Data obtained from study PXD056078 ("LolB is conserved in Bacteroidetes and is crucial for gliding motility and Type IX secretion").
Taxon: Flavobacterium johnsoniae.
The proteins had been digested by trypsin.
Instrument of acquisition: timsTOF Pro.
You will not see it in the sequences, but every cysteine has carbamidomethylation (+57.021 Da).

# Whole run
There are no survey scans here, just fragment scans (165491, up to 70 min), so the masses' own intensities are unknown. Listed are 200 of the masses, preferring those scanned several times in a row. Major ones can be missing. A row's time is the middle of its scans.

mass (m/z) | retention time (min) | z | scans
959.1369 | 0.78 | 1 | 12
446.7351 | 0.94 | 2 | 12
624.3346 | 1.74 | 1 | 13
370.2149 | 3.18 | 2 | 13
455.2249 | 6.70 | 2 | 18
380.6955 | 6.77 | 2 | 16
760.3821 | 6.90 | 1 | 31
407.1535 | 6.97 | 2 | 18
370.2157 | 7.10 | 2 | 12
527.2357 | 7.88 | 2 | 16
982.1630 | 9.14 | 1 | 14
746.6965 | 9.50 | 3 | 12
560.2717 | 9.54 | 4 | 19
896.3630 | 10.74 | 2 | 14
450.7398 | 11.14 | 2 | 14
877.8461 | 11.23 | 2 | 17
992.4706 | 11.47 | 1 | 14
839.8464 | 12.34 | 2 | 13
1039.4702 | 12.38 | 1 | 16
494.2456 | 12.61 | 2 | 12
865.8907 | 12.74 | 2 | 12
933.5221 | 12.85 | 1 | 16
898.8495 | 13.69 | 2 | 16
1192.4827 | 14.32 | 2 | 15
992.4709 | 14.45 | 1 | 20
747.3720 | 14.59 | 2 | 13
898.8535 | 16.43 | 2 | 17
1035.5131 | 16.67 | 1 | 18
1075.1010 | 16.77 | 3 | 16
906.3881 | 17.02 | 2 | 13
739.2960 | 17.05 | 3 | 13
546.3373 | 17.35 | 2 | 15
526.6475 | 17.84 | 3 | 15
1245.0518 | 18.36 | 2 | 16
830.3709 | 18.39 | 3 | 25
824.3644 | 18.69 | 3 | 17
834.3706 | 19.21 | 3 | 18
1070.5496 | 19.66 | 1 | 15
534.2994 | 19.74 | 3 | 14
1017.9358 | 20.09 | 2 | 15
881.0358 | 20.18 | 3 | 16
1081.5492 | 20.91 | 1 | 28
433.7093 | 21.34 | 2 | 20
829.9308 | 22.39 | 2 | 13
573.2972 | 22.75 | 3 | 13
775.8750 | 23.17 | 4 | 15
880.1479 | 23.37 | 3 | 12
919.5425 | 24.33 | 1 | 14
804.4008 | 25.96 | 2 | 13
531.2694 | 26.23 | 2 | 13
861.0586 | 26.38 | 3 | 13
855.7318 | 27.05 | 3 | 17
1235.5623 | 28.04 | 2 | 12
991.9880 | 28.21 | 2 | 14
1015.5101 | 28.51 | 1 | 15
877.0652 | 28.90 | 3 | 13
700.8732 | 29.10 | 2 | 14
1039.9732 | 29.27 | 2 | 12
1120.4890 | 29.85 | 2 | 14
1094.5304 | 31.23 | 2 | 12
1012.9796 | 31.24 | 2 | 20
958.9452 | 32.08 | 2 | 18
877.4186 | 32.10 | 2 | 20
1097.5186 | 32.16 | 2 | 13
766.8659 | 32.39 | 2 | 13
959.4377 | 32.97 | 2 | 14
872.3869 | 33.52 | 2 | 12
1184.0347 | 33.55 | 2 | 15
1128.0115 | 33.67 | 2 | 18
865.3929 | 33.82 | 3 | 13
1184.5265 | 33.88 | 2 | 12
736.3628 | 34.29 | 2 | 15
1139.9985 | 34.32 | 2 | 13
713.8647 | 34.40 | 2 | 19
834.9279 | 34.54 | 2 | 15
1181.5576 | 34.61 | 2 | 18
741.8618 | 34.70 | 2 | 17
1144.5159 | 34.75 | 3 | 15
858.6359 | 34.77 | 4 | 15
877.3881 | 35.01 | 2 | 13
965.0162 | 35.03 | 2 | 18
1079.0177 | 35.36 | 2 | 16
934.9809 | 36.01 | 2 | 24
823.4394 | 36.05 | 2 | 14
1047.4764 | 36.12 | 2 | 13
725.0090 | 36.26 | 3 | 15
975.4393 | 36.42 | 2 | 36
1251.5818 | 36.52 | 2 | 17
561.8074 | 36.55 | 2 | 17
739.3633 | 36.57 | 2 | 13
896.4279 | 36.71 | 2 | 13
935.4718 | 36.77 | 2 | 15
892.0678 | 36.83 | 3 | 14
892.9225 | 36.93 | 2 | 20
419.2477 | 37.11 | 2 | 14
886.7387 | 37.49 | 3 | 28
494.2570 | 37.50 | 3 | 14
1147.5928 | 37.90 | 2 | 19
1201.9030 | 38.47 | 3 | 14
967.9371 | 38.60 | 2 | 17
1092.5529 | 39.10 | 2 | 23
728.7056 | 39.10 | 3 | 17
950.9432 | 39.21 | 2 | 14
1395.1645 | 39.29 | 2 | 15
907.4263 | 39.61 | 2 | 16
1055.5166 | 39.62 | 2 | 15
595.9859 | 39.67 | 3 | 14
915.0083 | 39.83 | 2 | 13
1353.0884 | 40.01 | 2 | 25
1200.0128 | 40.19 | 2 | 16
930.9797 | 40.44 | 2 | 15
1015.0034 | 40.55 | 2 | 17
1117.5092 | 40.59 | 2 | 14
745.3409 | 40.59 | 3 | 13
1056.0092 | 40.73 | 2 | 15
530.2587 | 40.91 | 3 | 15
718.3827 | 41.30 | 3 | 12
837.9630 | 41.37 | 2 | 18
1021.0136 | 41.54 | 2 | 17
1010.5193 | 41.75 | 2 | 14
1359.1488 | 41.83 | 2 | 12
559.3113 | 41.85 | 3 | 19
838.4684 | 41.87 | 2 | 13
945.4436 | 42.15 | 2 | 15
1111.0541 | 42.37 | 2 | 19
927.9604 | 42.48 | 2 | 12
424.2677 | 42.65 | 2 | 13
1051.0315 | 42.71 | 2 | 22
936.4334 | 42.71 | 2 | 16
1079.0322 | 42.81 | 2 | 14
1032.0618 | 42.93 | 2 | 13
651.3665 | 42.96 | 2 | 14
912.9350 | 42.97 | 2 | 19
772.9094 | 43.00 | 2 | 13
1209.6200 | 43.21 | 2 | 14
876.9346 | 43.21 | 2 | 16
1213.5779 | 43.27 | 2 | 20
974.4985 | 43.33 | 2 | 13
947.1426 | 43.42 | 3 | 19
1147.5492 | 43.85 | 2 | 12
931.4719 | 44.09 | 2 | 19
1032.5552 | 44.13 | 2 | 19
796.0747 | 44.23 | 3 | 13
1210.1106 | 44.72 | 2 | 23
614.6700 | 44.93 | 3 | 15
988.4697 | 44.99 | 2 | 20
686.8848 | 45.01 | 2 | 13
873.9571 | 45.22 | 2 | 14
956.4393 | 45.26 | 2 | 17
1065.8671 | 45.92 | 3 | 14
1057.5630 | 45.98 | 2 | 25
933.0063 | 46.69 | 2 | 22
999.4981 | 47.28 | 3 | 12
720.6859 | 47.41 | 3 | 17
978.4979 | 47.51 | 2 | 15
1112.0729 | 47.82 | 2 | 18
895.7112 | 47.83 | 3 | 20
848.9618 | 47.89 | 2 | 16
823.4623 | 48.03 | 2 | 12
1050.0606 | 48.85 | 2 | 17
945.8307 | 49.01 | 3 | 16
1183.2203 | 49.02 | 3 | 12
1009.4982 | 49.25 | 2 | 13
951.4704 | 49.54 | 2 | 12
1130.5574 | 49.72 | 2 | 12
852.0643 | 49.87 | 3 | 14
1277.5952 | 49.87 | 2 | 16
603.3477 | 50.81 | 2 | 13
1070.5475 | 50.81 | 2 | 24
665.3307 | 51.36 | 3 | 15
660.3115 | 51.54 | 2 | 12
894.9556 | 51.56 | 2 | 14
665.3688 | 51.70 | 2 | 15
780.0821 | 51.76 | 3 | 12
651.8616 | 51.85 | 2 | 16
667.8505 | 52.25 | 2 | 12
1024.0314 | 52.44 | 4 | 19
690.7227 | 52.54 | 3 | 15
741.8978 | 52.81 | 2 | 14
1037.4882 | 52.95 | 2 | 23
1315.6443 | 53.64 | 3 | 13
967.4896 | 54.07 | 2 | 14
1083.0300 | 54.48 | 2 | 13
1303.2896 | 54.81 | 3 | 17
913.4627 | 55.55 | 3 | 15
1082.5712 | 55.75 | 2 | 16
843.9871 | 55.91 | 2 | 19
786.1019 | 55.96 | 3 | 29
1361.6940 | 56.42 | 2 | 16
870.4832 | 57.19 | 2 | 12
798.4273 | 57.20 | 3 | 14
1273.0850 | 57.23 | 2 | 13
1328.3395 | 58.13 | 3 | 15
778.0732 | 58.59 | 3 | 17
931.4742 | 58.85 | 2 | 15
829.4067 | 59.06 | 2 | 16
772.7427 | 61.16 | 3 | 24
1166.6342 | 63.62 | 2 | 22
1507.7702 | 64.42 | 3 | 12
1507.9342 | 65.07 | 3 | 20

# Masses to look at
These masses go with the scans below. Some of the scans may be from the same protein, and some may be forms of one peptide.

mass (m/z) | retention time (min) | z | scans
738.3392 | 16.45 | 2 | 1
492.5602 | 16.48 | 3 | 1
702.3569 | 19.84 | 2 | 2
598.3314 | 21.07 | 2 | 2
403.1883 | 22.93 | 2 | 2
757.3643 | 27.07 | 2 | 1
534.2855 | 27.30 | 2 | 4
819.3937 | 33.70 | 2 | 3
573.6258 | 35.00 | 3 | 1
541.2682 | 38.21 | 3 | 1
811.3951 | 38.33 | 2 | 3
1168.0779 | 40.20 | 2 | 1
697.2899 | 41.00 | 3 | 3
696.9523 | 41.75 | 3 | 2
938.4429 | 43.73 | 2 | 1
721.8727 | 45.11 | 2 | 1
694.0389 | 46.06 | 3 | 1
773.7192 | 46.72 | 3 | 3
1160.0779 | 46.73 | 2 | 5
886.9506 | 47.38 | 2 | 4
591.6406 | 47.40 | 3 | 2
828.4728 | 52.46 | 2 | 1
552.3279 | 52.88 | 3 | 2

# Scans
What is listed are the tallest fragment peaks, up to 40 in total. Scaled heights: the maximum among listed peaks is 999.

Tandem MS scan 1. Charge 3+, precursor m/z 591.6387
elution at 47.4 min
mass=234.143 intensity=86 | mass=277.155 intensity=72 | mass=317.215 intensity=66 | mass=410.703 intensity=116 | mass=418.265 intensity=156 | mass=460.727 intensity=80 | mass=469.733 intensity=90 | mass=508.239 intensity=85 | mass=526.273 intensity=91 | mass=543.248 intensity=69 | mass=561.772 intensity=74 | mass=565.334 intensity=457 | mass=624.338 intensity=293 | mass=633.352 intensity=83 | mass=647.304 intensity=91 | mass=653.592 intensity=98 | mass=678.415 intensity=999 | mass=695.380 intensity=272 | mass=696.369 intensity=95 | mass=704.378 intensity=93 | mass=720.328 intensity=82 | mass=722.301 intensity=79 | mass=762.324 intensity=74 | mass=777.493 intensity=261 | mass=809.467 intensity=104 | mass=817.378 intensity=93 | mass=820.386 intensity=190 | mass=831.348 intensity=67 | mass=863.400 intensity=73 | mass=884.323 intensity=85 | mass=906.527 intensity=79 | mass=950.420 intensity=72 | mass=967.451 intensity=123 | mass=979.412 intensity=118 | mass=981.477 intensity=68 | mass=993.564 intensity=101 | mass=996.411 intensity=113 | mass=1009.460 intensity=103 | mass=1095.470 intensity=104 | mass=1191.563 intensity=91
Hits:
1) FEDLSTSSEVLFTGIK (90%)
Peak labels:
ion	m/z
y6	678.415
y5	565.334
y7	777.493
y4	418.265
b9	996.411
b10	1095.470
y9	993.564
y8	906.527
b7-H2O	762.324
y3	317.215

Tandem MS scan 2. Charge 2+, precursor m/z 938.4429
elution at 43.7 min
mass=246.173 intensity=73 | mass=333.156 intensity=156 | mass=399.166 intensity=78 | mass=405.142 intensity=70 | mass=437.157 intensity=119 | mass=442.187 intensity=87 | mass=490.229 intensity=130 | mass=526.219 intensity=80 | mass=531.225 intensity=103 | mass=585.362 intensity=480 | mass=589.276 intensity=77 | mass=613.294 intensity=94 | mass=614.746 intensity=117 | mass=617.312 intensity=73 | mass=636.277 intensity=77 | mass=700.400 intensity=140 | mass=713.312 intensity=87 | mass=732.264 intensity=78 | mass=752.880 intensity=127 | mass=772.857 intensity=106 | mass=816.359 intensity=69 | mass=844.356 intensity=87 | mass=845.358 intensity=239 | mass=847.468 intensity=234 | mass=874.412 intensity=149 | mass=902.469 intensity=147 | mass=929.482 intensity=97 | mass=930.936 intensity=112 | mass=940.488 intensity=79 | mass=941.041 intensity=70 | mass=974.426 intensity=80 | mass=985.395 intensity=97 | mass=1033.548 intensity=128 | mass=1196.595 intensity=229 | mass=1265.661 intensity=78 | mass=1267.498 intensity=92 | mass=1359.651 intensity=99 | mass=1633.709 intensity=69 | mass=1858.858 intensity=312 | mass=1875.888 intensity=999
Hits:
1) MISGEYYNAFDPELVK (90%)
Peak labels:
ion	m/z
p	1875.888
y5	585.362
y7	847.468
y6	700.400
y13++	772.857
b7	844.356
a7	816.359

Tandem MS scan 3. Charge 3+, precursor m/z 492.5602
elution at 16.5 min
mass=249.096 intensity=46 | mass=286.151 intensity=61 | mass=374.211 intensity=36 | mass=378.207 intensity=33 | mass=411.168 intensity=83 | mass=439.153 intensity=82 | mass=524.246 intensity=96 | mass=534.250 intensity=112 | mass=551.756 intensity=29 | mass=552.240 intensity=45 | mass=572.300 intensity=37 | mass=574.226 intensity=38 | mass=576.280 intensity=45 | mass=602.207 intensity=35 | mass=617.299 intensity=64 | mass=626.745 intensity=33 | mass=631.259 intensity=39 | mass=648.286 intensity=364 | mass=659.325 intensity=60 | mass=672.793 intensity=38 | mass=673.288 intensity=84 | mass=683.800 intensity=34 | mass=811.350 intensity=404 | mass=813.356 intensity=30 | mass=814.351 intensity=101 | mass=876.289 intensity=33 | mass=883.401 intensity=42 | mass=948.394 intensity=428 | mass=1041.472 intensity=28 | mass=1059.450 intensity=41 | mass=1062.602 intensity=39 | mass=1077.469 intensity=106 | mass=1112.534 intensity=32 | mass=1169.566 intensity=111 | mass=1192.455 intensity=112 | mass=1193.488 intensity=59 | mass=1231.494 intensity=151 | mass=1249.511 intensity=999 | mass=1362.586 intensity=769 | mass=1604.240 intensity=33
Hits:
1) ILGDEHYNCAQR (99%)
Peak labels:
ion	m/z
y10	1249.511
y11	1362.586
y7	948.394
y6	811.350
y5	648.286
y10-H2O	1231.494
y4	534.250
y8	1077.469
y11-NH3++	673.288
y2-NH3	286.151
y8-H2O	1059.450
y5-NH3	631.259
y11-H2O++	672.793
y3	374.211

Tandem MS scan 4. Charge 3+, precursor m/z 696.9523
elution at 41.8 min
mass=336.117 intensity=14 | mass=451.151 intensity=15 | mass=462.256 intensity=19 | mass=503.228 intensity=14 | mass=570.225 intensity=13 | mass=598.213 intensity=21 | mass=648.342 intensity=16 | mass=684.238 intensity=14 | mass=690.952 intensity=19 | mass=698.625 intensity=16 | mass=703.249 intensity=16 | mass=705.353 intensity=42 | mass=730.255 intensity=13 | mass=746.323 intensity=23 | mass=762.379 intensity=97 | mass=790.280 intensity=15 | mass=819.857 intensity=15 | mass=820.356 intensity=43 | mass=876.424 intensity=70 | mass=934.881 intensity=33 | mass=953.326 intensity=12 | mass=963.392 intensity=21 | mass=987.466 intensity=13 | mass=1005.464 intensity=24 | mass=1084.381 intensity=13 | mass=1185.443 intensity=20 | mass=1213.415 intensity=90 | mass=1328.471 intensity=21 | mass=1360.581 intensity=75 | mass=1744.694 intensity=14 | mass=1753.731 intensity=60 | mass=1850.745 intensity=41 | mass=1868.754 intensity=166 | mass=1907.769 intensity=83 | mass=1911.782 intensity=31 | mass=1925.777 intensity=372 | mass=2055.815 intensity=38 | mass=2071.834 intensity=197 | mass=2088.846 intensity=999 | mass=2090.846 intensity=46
Hits:
1) YGDDFMHSMENGGWDLSK (99%)
Peak labels:
ion	m/z
p	2088.846
y17	1925.777
y16	1868.754
y7	762.379
b10	1213.415
y17-H2O	1907.769
y12	1360.581
y8	876.424
y15	1753.731
y6	705.353
y16-H2O	1850.745
y16++	934.881
y9	1005.464
y13++	746.323
b5	598.213
y17++	963.392
p-H2O+++	690.952
y4	462.256
y5	648.342
y14++	819.857
b4	451.151
b12-NH3++	684.238
b3	336.117
y9++	503.228
b9	1084.381
y9-H2O	987.466

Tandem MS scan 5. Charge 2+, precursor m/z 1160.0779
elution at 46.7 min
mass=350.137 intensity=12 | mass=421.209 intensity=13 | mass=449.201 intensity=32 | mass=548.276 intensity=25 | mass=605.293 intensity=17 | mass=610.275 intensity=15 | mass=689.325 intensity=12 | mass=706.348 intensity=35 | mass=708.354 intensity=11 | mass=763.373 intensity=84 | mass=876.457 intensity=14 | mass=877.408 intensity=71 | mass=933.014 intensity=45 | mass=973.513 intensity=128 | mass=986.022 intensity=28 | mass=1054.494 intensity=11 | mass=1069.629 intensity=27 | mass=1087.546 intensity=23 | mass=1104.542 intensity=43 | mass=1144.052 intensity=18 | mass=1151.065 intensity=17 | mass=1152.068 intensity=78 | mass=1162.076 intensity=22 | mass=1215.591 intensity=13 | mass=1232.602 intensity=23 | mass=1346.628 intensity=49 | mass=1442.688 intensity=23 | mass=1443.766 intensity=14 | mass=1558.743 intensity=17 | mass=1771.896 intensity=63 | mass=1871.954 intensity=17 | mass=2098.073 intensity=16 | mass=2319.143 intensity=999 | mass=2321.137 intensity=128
Hits:
1) GYEVVGTGNPIQMPIGPDVYGR (99%)
Peak labels:
ion	m/z
p	2319.143
y9	973.513
b8	763.373
b9	877.408
y17	1771.896
b13	1346.628
y10	1104.542
b7	706.348
b4	449.201
b5	548.276
b11	1087.546
y11	1232.602
b6	605.293
p-H2O++	1151.065
y8	876.457
a4	421.209
b12	1215.591
b3	350.137
y6-NH3	689.325

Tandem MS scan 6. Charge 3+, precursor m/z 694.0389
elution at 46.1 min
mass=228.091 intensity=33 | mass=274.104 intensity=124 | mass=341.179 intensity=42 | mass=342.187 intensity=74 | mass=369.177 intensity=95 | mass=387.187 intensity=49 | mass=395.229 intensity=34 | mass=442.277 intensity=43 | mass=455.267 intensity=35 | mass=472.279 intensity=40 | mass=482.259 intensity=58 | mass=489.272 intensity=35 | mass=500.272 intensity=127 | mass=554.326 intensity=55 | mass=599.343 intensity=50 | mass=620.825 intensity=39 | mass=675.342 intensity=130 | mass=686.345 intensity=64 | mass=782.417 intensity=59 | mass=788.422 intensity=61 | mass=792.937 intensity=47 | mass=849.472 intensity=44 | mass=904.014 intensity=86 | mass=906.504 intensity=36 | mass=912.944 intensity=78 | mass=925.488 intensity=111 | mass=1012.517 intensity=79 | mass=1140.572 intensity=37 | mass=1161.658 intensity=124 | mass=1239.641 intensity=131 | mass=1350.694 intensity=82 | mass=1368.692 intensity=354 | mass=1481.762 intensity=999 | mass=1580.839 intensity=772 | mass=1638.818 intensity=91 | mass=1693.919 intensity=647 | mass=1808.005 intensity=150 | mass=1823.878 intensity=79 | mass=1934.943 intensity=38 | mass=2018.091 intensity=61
Hits:
1) DGTLLVLEVQSHIGENTVR (99%)
Peak labels:
ion	m/z
y13	1481.762
y14	1580.839
y15	1693.919
y12	1368.692
y11	1239.641
y6	675.342
b5	500.272
b3	274.104
y8	925.488
b4-H2O	369.177
y16++	904.014
y12-H2O	1350.694
y9	1012.517
y7	788.422
y14-NH3++	782.417
b5-H2O	482.259
b6	599.343
b4	387.187
a5	472.279
y10	1140.572
y4	489.272

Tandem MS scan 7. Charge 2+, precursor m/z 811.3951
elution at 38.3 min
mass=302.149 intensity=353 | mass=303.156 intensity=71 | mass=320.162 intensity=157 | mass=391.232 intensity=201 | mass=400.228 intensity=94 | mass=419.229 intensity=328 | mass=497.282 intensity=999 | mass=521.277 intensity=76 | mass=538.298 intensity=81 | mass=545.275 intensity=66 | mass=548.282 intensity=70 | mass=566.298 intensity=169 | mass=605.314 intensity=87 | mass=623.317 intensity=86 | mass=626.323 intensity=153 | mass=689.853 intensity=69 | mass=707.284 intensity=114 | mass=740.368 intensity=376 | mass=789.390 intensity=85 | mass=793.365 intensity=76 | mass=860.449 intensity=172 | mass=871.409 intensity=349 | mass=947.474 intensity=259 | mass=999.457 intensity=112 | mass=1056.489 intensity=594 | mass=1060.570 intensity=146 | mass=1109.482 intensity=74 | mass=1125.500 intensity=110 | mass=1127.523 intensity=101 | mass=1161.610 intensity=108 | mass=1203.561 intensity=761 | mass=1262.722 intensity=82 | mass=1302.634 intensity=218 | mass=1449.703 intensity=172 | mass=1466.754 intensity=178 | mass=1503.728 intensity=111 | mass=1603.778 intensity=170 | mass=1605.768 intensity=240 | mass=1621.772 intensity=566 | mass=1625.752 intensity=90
Hits:
1) ATFVFGQMNEPPGAR (99%)
Peak labels:
ion	m/z
y5	497.282
y11	1203.561
y10	1056.489
p	1621.772
y7	740.368
b3-H2O	302.149
y8	871.409
b4	419.229
y12	1302.634
a4	391.232
y13	1449.703
b5	566.298
b3	320.162
y6	626.323
y9	999.457
b10	1125.500
y4	400.228
b6-H2O	605.314
b6	623.317
b5-H2O	548.282
Probably mixed in: GVASFTLSNADAAALSK (2+, m/z 811.92): y9 860.449, y10 947.474, y11 1060.570, y12 1161.610, y15 1466.754

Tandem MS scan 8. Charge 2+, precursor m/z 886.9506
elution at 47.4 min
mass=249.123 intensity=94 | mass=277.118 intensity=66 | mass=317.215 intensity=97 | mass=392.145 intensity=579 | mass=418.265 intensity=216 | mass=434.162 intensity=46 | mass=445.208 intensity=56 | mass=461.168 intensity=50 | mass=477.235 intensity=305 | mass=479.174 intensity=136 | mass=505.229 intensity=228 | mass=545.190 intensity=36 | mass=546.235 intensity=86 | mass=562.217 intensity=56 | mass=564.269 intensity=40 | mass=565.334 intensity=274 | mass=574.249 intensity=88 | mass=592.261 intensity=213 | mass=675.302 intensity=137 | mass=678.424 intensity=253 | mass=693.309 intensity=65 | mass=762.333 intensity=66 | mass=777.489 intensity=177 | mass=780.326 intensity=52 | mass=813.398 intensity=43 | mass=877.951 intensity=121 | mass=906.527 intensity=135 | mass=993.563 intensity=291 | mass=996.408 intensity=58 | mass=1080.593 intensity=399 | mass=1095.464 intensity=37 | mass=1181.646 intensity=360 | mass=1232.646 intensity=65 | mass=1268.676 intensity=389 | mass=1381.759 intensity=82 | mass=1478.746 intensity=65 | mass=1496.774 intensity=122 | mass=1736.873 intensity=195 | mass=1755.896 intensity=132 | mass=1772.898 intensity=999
The same neutral mass as scan 1, in a different charge state and at about the same time. Recurring here: that scan's b9, y3, y4, y5, y6, y7, y8 and y9.
Hits:
1) FEDLSTSSEVLFTGIK (99%)
Peak labels:
ion	m/z
p	1772.898
b3	392.145
y10	1080.593
y12	1268.676
y11	1181.646
a4	477.235
y9	993.563
y5	565.334
y6	678.424
b4	505.229
y4	418.265
b5	592.261
y7	777.489
b6-H2O	675.302
y8	906.527
y14	1496.774
p-H2O++	877.951
y3	317.215
a2	249.123
b5-H2O	574.249
y13	1381.759
b7-H2O	762.333
b2	277.118
b6	693.309
b9	996.408
a5	564.269

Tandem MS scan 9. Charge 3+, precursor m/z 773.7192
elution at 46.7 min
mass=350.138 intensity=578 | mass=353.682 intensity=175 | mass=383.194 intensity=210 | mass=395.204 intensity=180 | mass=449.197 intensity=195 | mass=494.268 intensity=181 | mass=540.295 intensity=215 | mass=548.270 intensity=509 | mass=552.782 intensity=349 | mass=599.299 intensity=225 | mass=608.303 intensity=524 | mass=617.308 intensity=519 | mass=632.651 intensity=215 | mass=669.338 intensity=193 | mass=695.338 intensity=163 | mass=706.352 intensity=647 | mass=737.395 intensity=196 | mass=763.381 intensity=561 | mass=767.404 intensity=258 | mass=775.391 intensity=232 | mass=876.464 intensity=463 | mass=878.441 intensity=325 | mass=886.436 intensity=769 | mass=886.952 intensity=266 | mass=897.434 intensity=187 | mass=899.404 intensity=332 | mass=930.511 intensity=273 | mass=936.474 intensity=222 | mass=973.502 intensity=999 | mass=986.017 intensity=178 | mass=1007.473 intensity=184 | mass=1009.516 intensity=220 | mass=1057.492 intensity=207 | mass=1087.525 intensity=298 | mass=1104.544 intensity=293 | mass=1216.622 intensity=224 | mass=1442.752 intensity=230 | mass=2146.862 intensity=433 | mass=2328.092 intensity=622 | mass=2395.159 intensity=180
Same neutral mass as scan 5, at another charge and at about the same time. Recurring here: that scan's b3, b4, b5, b7, b11, y8, y9 and y10.
Hits:
1) GYEVVGTGNPIQMPIGPDVYGR (99%)
Peak labels:
ion	m/z
y9	973.502
y17++	886.436
b7	706.352
b3	350.138
y7	763.381
y11-NH3++	608.303
b5	548.270
y8	876.464
y10++	552.782
b11	1087.525
y10	1104.544
y13	1442.752
int(IGPD)	383.194
b4	449.197
y4	494.268
y3	395.204
y6++	353.682

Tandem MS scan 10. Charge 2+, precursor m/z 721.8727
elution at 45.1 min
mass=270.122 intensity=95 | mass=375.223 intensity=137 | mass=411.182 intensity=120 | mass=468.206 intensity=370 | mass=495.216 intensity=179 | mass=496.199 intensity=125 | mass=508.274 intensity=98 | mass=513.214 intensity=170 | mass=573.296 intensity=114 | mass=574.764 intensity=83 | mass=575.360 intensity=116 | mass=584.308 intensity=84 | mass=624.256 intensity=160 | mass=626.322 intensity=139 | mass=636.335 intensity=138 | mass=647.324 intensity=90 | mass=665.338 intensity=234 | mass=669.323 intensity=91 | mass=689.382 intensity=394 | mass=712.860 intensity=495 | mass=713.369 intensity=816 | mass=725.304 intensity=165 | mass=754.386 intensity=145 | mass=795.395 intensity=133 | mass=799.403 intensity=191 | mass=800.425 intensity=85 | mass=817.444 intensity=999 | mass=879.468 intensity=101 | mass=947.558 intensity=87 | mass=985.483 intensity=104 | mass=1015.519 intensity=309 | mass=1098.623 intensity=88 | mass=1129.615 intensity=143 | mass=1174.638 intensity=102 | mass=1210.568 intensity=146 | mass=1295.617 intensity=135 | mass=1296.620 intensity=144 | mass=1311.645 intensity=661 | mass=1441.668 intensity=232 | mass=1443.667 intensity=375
Hits: not identified

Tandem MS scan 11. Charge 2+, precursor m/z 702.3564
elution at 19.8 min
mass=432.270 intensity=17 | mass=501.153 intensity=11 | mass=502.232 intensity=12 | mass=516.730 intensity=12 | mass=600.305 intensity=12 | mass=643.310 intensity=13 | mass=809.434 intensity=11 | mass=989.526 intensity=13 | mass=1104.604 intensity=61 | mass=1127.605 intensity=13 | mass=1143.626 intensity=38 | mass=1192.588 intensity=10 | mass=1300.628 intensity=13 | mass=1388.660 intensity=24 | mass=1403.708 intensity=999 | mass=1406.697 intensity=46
Hits:
1) MEIQQINDTRR (90%)
Peak labels:
ion	m/z
p	1403.708
y9	1143.626
y3	432.270
b4	502.232

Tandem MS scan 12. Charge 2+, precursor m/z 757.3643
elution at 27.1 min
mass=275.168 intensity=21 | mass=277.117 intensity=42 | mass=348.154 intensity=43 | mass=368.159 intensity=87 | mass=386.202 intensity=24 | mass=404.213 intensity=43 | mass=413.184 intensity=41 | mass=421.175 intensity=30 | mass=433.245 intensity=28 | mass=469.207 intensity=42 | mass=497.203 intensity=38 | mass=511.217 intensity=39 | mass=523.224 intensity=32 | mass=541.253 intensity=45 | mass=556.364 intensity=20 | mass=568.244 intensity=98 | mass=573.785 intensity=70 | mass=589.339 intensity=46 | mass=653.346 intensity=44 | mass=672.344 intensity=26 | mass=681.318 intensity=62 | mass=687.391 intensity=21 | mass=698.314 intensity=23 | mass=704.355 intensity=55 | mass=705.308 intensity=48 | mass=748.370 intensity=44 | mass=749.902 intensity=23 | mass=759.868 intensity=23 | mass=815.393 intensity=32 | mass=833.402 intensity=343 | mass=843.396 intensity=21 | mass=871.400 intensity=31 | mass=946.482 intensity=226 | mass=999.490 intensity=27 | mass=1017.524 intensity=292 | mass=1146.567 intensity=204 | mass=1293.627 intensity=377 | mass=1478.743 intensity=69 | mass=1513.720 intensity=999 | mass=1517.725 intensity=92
Hits:
1) GYFEAIEDGKEAGK (99%)
Peak labels:
ion	m/z
p	1513.720
y12	1293.627
y8	833.402
y10	1017.524
y9	946.482
y11	1146.567
b5	568.244
b3	368.159
y11++	573.785
b6	681.318
y7	704.355
y6	589.339
p-H2O++	748.370
y4	404.213
int(FEA)	348.154
int(FE)	277.117
a4	469.207
int(YFEA)	511.217
b4	497.203
y8-H2O	815.393
y4-H2O	386.202
y3	275.168

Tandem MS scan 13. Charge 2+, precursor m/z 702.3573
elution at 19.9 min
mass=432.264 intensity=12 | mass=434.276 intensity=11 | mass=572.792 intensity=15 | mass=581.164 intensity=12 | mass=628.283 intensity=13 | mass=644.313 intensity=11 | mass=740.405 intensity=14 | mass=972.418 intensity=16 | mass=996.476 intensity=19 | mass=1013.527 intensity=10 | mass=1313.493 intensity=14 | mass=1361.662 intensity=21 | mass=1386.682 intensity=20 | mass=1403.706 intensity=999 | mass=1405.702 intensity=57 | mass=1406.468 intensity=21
Hits:
1) MEIQQINDTRR (60%)
Peak labels:
ion	m/z
p	1403.706
y3	432.264
y5-NH3	644.313
y8-NH3	1013.527

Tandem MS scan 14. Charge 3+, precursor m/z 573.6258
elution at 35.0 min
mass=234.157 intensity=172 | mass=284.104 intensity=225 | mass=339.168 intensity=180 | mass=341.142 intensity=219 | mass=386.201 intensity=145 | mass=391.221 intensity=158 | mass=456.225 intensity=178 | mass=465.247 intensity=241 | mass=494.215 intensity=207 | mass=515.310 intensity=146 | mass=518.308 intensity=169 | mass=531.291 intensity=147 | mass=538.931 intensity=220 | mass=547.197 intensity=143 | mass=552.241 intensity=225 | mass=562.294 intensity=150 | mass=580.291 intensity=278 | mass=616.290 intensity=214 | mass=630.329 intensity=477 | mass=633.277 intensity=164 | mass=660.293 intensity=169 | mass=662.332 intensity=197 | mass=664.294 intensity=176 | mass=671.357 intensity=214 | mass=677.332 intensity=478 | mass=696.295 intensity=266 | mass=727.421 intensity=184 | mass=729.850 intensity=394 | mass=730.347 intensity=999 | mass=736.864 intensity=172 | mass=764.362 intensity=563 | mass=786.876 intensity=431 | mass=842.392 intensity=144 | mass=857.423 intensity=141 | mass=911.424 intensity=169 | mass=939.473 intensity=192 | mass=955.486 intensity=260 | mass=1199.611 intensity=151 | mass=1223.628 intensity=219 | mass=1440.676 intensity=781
Hits:
1) FIIDHTEVSPDFNGK (90%)
Peak labels:
ion	m/z
y13-H2O	1440.676
y7	764.362
y6	677.332
b14++	786.876
y13++	729.850
b8	955.486
y4	465.247
y6++	339.168
y12-H2O++	664.294
y6-NH3	660.293

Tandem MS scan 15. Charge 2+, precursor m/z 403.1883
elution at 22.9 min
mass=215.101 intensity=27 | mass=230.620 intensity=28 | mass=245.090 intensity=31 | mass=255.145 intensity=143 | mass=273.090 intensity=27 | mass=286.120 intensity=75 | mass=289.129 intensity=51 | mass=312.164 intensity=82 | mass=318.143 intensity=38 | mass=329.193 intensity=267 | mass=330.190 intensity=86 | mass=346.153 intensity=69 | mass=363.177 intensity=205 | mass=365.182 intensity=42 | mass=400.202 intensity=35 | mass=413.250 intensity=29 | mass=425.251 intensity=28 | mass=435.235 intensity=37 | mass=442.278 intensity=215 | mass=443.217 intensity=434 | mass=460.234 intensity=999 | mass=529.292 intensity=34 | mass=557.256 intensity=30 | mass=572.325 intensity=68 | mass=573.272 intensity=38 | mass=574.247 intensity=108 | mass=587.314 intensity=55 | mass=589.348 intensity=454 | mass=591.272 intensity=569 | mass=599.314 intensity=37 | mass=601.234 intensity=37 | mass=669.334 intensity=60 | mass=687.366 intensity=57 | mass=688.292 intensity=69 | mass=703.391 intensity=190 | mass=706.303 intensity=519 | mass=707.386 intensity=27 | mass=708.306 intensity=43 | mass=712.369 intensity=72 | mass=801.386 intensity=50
Hits:
1) VDMPGMR (99%)
Peak labels:
ion	m/z
y4	460.234
y5	591.272
y6	706.303
y3	363.177
y5-NH3	574.247
int(MPG)	286.120
y6-H2O	688.292
y3-NH3	346.153
y2-NH3	289.129
a3	318.143
y4++	230.620
b2	215.101

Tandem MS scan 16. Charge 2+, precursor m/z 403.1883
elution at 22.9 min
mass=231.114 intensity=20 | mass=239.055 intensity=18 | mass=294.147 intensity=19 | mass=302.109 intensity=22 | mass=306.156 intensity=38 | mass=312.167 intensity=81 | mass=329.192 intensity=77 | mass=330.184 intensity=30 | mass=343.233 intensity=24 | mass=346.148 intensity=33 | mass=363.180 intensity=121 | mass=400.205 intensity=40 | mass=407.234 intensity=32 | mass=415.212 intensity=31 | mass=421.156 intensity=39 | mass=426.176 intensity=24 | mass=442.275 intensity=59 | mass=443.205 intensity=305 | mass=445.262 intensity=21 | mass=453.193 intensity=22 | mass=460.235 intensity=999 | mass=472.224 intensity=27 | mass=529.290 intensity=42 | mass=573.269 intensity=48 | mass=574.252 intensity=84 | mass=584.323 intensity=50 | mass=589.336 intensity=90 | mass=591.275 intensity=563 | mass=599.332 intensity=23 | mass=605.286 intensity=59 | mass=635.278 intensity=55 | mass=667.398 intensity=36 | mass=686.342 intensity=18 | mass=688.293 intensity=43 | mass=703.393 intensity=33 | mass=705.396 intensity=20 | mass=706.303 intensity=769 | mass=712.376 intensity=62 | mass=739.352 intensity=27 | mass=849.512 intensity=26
The same precursor as scan 15 and at about the same time. Shared peaks include scan 15's y3, y4, y5 and y6.
Hits:
1) VDMPGMR (99%)
Peak labels:
ion	m/z
y4	460.235
y6	706.303
y5	591.275
y4-NH3	443.205
y3	363.180
y5-NH3	574.252
y6-H2O	688.293
y2	306.156
b3	346.148

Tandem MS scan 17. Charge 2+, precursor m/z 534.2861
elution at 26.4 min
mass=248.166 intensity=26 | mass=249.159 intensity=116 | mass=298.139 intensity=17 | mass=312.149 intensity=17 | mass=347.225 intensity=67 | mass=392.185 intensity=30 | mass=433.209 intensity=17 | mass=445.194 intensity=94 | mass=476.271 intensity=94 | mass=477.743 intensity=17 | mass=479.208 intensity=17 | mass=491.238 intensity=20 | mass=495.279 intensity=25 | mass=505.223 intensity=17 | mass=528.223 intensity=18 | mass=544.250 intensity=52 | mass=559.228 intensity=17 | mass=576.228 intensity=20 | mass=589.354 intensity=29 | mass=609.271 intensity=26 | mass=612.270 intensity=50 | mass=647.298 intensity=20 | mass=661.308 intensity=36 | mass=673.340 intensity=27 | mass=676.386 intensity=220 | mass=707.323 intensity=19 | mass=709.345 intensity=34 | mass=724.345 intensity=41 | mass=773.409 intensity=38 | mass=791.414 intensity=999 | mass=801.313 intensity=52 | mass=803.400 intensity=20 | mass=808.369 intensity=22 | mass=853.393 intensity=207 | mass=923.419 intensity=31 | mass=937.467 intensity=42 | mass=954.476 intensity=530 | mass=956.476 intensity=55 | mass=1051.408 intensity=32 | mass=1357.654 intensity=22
Hits:
1) IYDSLEVTK (99%)
Peak labels:
ion	m/z
y7	791.414
y8	954.476
y6	676.386
a2	249.159
int(DSLE)	445.194
y4	476.271
y3	347.225
y7-H2O	773.409
b3	392.185
y5	589.354
y8++	477.743
b4	479.208

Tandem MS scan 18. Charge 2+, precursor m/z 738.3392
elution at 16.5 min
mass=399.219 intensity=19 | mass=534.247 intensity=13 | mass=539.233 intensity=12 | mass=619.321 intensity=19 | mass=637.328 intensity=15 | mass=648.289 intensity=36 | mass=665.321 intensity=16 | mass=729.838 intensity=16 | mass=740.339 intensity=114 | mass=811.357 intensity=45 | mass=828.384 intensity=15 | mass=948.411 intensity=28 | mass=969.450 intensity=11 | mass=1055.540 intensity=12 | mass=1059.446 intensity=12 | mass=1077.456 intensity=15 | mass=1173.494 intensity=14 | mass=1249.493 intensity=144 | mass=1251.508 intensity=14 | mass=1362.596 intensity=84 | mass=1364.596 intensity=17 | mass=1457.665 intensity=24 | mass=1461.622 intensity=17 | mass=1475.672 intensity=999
The same neutral mass as scan 3, at another charge and at about the same time. The peaks in common include that scan's y4, y5, y6, y7, y8, y10 and y11.
Hits:
1) ILGDEHYNCAQR (99%)
Peak labels:
ion	m/z
p	1475.672
y10	1249.493
y11	1362.596
y6	811.357
y5	648.289
y7	948.411
b4	399.219
b6	665.321
p-NH3++	729.838
a6	637.328
b7	828.384
y8	1077.456
b10	1173.494
y4	534.247
y8++	539.233
y8-H2O	1059.446

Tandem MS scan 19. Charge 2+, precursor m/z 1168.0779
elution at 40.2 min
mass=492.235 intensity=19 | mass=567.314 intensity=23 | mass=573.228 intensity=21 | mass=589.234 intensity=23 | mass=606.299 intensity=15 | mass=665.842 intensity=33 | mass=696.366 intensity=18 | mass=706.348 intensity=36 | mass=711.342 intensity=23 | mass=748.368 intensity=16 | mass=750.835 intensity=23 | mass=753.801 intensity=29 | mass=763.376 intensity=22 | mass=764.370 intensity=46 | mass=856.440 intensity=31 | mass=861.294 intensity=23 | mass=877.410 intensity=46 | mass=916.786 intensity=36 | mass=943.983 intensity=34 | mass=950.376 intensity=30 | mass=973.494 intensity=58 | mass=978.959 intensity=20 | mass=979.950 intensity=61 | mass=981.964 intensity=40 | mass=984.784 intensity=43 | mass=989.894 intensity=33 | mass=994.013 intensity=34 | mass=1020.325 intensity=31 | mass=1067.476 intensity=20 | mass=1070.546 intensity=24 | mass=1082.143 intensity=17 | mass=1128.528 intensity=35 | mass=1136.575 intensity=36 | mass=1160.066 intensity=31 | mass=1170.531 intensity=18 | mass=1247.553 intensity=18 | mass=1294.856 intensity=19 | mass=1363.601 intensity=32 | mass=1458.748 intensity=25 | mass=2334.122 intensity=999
Against scan 5, the neutral mass is about 16.00 Da heavier. The peaks in common include that scan's b7, b8 and b9.
Hits:
1) GYEVVGTGNPIQM[Oxidation]PIGPDVYGR (60%)
Peak labels:
ion	m/z
b9	877.410
b7	706.348
y18++	943.983
y13	1458.748
b8	763.376

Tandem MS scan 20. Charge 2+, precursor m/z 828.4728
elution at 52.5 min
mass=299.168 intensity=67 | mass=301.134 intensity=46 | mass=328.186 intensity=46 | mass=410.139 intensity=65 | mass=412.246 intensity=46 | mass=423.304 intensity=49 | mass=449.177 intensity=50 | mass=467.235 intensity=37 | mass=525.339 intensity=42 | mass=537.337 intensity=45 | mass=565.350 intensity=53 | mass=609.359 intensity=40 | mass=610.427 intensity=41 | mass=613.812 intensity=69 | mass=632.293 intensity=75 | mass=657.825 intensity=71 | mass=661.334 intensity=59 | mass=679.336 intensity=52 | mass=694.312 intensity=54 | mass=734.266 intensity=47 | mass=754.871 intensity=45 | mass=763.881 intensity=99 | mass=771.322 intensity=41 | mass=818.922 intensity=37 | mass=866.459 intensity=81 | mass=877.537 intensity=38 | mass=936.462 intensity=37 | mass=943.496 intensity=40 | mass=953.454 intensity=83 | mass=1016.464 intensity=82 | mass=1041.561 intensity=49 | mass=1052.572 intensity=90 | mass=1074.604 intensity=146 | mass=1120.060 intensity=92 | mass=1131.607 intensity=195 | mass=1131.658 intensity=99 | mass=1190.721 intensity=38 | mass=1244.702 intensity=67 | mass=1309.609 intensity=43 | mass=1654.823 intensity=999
Hits:
1) VAQIIGPVVDVVFN[Deamidated]GK (70%)
Peak labels:
ion	m/z
y11	1131.607
y10	1074.604
y12	1244.702
b3	299.168
b5	525.339
b12	1190.721
b9	877.537

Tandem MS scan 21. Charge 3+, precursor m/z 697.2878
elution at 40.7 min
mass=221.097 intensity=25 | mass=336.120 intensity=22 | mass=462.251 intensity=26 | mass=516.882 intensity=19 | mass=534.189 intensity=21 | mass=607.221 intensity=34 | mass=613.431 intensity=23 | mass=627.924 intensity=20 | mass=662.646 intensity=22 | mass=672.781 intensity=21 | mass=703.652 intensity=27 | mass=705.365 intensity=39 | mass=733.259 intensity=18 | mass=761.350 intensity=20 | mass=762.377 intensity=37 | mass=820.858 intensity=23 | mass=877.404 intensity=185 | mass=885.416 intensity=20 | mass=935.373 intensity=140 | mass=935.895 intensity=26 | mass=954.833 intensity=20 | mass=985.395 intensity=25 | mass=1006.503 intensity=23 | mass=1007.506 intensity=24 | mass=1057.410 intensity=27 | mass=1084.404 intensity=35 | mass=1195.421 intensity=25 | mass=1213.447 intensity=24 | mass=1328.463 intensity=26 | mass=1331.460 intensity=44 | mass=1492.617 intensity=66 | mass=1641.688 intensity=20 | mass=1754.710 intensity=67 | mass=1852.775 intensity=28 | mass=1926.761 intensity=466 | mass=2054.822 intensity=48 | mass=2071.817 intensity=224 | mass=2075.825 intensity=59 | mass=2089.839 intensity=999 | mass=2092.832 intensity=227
Against scan 4, the neutral mass is about 1.01 Da heavier. The peaks in common include that scan's b3, b9, y4, y6 and y7. Shifted by that mass, divided by the ion's charge: that scan's y15 to 1754.710, y16++ to 935.373, y17 to 1926.761.
Hits:
1) YGDDFMHSMEN[Deamidated]GGWDLSK (99%)
Peak labels:
ion	m/z
y17	1926.761
y8	877.404
y16++	935.373
y15	1754.710
y13	1492.617
y6	705.365
y7	762.377
b9	1084.404
b10++	607.221
b11	1328.463
y4	462.251
b10-H2O	1195.421
b10	1213.447
b3	336.120
y12-NH3++	672.781

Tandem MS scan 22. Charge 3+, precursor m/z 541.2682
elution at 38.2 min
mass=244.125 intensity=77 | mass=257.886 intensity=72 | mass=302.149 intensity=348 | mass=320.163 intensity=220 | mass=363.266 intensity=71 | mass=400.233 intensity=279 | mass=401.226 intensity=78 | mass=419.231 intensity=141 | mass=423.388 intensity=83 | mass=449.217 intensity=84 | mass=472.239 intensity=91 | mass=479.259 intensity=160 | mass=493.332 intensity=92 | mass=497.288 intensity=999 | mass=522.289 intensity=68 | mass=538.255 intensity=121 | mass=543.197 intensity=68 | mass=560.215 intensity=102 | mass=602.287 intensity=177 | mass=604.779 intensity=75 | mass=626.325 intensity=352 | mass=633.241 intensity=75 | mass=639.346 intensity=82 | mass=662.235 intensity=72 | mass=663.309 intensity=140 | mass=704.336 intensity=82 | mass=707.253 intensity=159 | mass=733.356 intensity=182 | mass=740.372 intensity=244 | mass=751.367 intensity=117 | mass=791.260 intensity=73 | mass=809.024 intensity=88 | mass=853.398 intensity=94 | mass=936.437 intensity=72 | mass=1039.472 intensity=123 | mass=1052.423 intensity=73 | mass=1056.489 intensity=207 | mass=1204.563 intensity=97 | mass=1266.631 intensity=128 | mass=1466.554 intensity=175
Same neutral mass as scan 7, in a different charge state and at about the same time. Shared peaks include that scan's b3, b4, y4, y5, y6, y7 and y10.
Hits:
1) ATFVFGQMNEPPGAR (99%)
Peak labels:
ion	m/z
y5	497.288
y6	626.325
b3-H2O	302.149
y4	400.233
y7	740.372
b3	320.163
y10	1056.489
y11++	602.287
b4	419.231
y10-NH3	1039.472
b7	751.367
b11-H2O	1204.563
y8-H2O	853.398
b4-H2O	401.226

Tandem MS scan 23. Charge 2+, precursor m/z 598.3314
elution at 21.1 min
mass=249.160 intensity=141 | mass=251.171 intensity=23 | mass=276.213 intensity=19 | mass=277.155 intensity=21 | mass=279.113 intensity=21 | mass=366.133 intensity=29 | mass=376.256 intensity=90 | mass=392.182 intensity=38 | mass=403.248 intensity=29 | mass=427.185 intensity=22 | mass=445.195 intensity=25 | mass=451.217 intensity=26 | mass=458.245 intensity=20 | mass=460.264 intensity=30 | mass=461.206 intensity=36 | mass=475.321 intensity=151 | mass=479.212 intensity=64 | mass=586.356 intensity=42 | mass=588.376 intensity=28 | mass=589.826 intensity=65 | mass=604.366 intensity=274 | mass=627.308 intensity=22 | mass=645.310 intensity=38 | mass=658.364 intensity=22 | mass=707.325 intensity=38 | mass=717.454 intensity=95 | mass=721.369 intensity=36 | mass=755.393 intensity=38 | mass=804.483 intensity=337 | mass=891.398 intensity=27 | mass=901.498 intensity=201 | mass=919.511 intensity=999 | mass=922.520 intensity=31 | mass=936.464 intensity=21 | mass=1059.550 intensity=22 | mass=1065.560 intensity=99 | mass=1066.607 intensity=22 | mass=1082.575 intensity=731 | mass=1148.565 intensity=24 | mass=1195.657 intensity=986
Compared with scan 17, this peptide measures about 128.09 Da heavier. The peaks in common include that scan's b3 and b4. Moved by the same mass: that scan's y3 to 475.321 (y4 here), y4 to 604.366 (y5 here), y5 to 717.454 (y6 here), y6 to 804.483 (y7 here), y7 to 919.511 (y8 here).
Hits:
1) IYDSLEVTKK (99%)
Peak labels:
ion	m/z
y8	919.511
p	1195.657
y9	1082.575
y7	804.483
y5	604.366
y8-H2O	901.498
y4	475.321
a2	249.160
y6	717.454
y3	376.256
b4	479.212
y5-H2O	586.356
b3	392.182
b4-H2O	461.206
y8++	460.264
int(YDS)	366.133
a4	451.217
int(DSLE)	445.195
b2	277.155

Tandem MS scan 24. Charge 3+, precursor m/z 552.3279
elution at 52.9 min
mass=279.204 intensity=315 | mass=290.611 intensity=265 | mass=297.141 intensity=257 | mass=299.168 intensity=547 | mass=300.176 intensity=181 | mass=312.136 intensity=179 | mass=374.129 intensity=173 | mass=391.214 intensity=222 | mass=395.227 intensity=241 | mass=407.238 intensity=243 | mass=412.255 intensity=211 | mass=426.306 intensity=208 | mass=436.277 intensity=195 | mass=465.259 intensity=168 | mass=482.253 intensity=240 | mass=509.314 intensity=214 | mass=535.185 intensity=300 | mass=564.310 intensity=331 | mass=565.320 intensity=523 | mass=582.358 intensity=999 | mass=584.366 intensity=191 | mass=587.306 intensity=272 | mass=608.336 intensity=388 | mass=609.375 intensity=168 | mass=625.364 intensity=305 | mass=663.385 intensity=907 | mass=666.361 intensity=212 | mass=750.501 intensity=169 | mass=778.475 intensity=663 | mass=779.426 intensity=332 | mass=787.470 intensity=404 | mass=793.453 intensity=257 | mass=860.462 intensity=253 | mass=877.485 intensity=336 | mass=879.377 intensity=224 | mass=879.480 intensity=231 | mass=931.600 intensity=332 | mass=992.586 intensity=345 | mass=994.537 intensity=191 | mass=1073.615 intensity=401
Hits:
1) VAQIIGPVVDVVFNGK (90%)
Peak labels:
ion	m/z
b6	582.358
y6	663.385
b8	778.475
b3	299.168
y10	1073.615
b10	992.586
y8	877.485
y5	564.310
y8-NH3	860.462
b4-NH3	395.227
b4	412.255

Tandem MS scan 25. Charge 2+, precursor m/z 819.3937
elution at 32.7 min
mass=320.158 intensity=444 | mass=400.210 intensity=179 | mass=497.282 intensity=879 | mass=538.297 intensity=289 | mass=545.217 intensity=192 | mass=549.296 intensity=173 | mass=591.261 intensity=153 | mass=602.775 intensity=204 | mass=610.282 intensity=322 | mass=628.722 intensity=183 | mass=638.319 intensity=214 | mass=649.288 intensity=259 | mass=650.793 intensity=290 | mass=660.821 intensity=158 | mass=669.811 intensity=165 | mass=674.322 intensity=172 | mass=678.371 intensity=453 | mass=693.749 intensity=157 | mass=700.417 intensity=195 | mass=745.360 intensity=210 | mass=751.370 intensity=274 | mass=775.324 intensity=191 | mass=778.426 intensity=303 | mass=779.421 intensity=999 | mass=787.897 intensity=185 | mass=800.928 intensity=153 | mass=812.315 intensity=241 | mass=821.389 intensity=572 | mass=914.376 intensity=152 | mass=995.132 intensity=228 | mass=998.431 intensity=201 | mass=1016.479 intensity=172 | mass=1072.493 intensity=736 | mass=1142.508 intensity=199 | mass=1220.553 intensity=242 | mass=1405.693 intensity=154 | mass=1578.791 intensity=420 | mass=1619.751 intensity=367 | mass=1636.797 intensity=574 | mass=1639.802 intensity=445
Against scan 22, the neutral mass is about 15.99 Da heavier. The peaks in common include scan 22's b3, b7 and y5. Shifted by that mass, divided by the ion's charge: scan 22's y10 to 1072.493, y11++ to 610.282.
Hits:
1) ATFVFGQM[Oxidation]NEPPGAR (90%)
Peak labels:
ion	m/z
y5	497.282
y10	1072.493
b3	320.158
y11++	610.282
b7	751.370
b11-H2O	1220.553
y9-NH3	998.431

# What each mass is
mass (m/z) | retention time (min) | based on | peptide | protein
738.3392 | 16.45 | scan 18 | ILGDEHYNCAQR | atpD
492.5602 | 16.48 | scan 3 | ILGDEHYNCAQR | atpD
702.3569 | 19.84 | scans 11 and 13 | MEIQQINDTRR | GCN5-related N-acetyltransferase (A5FE68)
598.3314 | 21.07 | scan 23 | IYDSLEVTKK | atpD
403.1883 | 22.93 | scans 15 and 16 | VDMPGMR | atpD
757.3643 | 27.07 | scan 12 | GYFEAIEDGKEAGK | GCN5-related N-acetyltransferase (A5FE68)
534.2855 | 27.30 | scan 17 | IYDSLEVTK | atpD
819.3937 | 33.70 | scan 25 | ATFVFGQM[Oxidation]NEPPGAR | atpD
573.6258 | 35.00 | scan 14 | FIIDHTEVSPDFNGK | GCN5-related N-acetyltransferase (A5FE68)
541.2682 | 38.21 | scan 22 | ATFVFGQMNEPPGAR | atpD
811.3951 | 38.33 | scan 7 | ATFVFGQMNEPPGAR | atpD
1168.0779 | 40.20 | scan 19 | GYEVVGTGNPIQM[Oxidation]PIGPDVYGR (uncertain) | atpD, if the peptide is right
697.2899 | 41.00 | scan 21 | YGDDFMHSMEN[Deamidated]GGWDLSK | atpD
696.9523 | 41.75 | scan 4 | YGDDFMHSMENGGWDLSK | atpD
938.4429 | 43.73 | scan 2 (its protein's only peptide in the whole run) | MISGEYYNAFDPELVK | Maltose O-acetyltransferase (A0A1M5JEH1) (rests on one peptide)
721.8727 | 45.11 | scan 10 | unassigned | -
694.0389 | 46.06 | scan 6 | DGTLLVLEVQSHIGENTVR | atpD
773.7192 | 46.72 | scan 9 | GYEVVGTGNPIQMPIGPDVYGR | atpD
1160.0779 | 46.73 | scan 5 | GYEVVGTGNPIQMPIGPDVYGR | atpD
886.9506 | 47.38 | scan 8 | FEDLSTSSEVLFTGIK | atpD
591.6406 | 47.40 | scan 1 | FEDLSTSSEVLFTGIK | atpD
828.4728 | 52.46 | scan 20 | VAQIIGPVVDVVFN[Deamidated]GK (uncertain) | atpD, if the peptide is right
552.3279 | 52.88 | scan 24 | VAQIIGPVVDVVFNGK | atpD

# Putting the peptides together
- Scans 1, 3, 4, 5, 6, 7, 8, 9, 15, 16, 17, 18, 21, 22, 23, 24 and 25: 10 peptides of ATP synthase subunit beta (atpD, A5FLS1). These scans cover residues 8-23, 30-58, 71-92, 124-139, 209-233, 237-251 and 388-399 of its 503 residues. Scans 19 and 20 may belong here too.
- Scans 11, 12 and 14: 3 peptides of GCN5-related N-acetyltransferase (Fjoh_3492, A5FE68). These scans cover residues 1-25 and 36-50 of its 94 residues. Scan 13 may belong here too.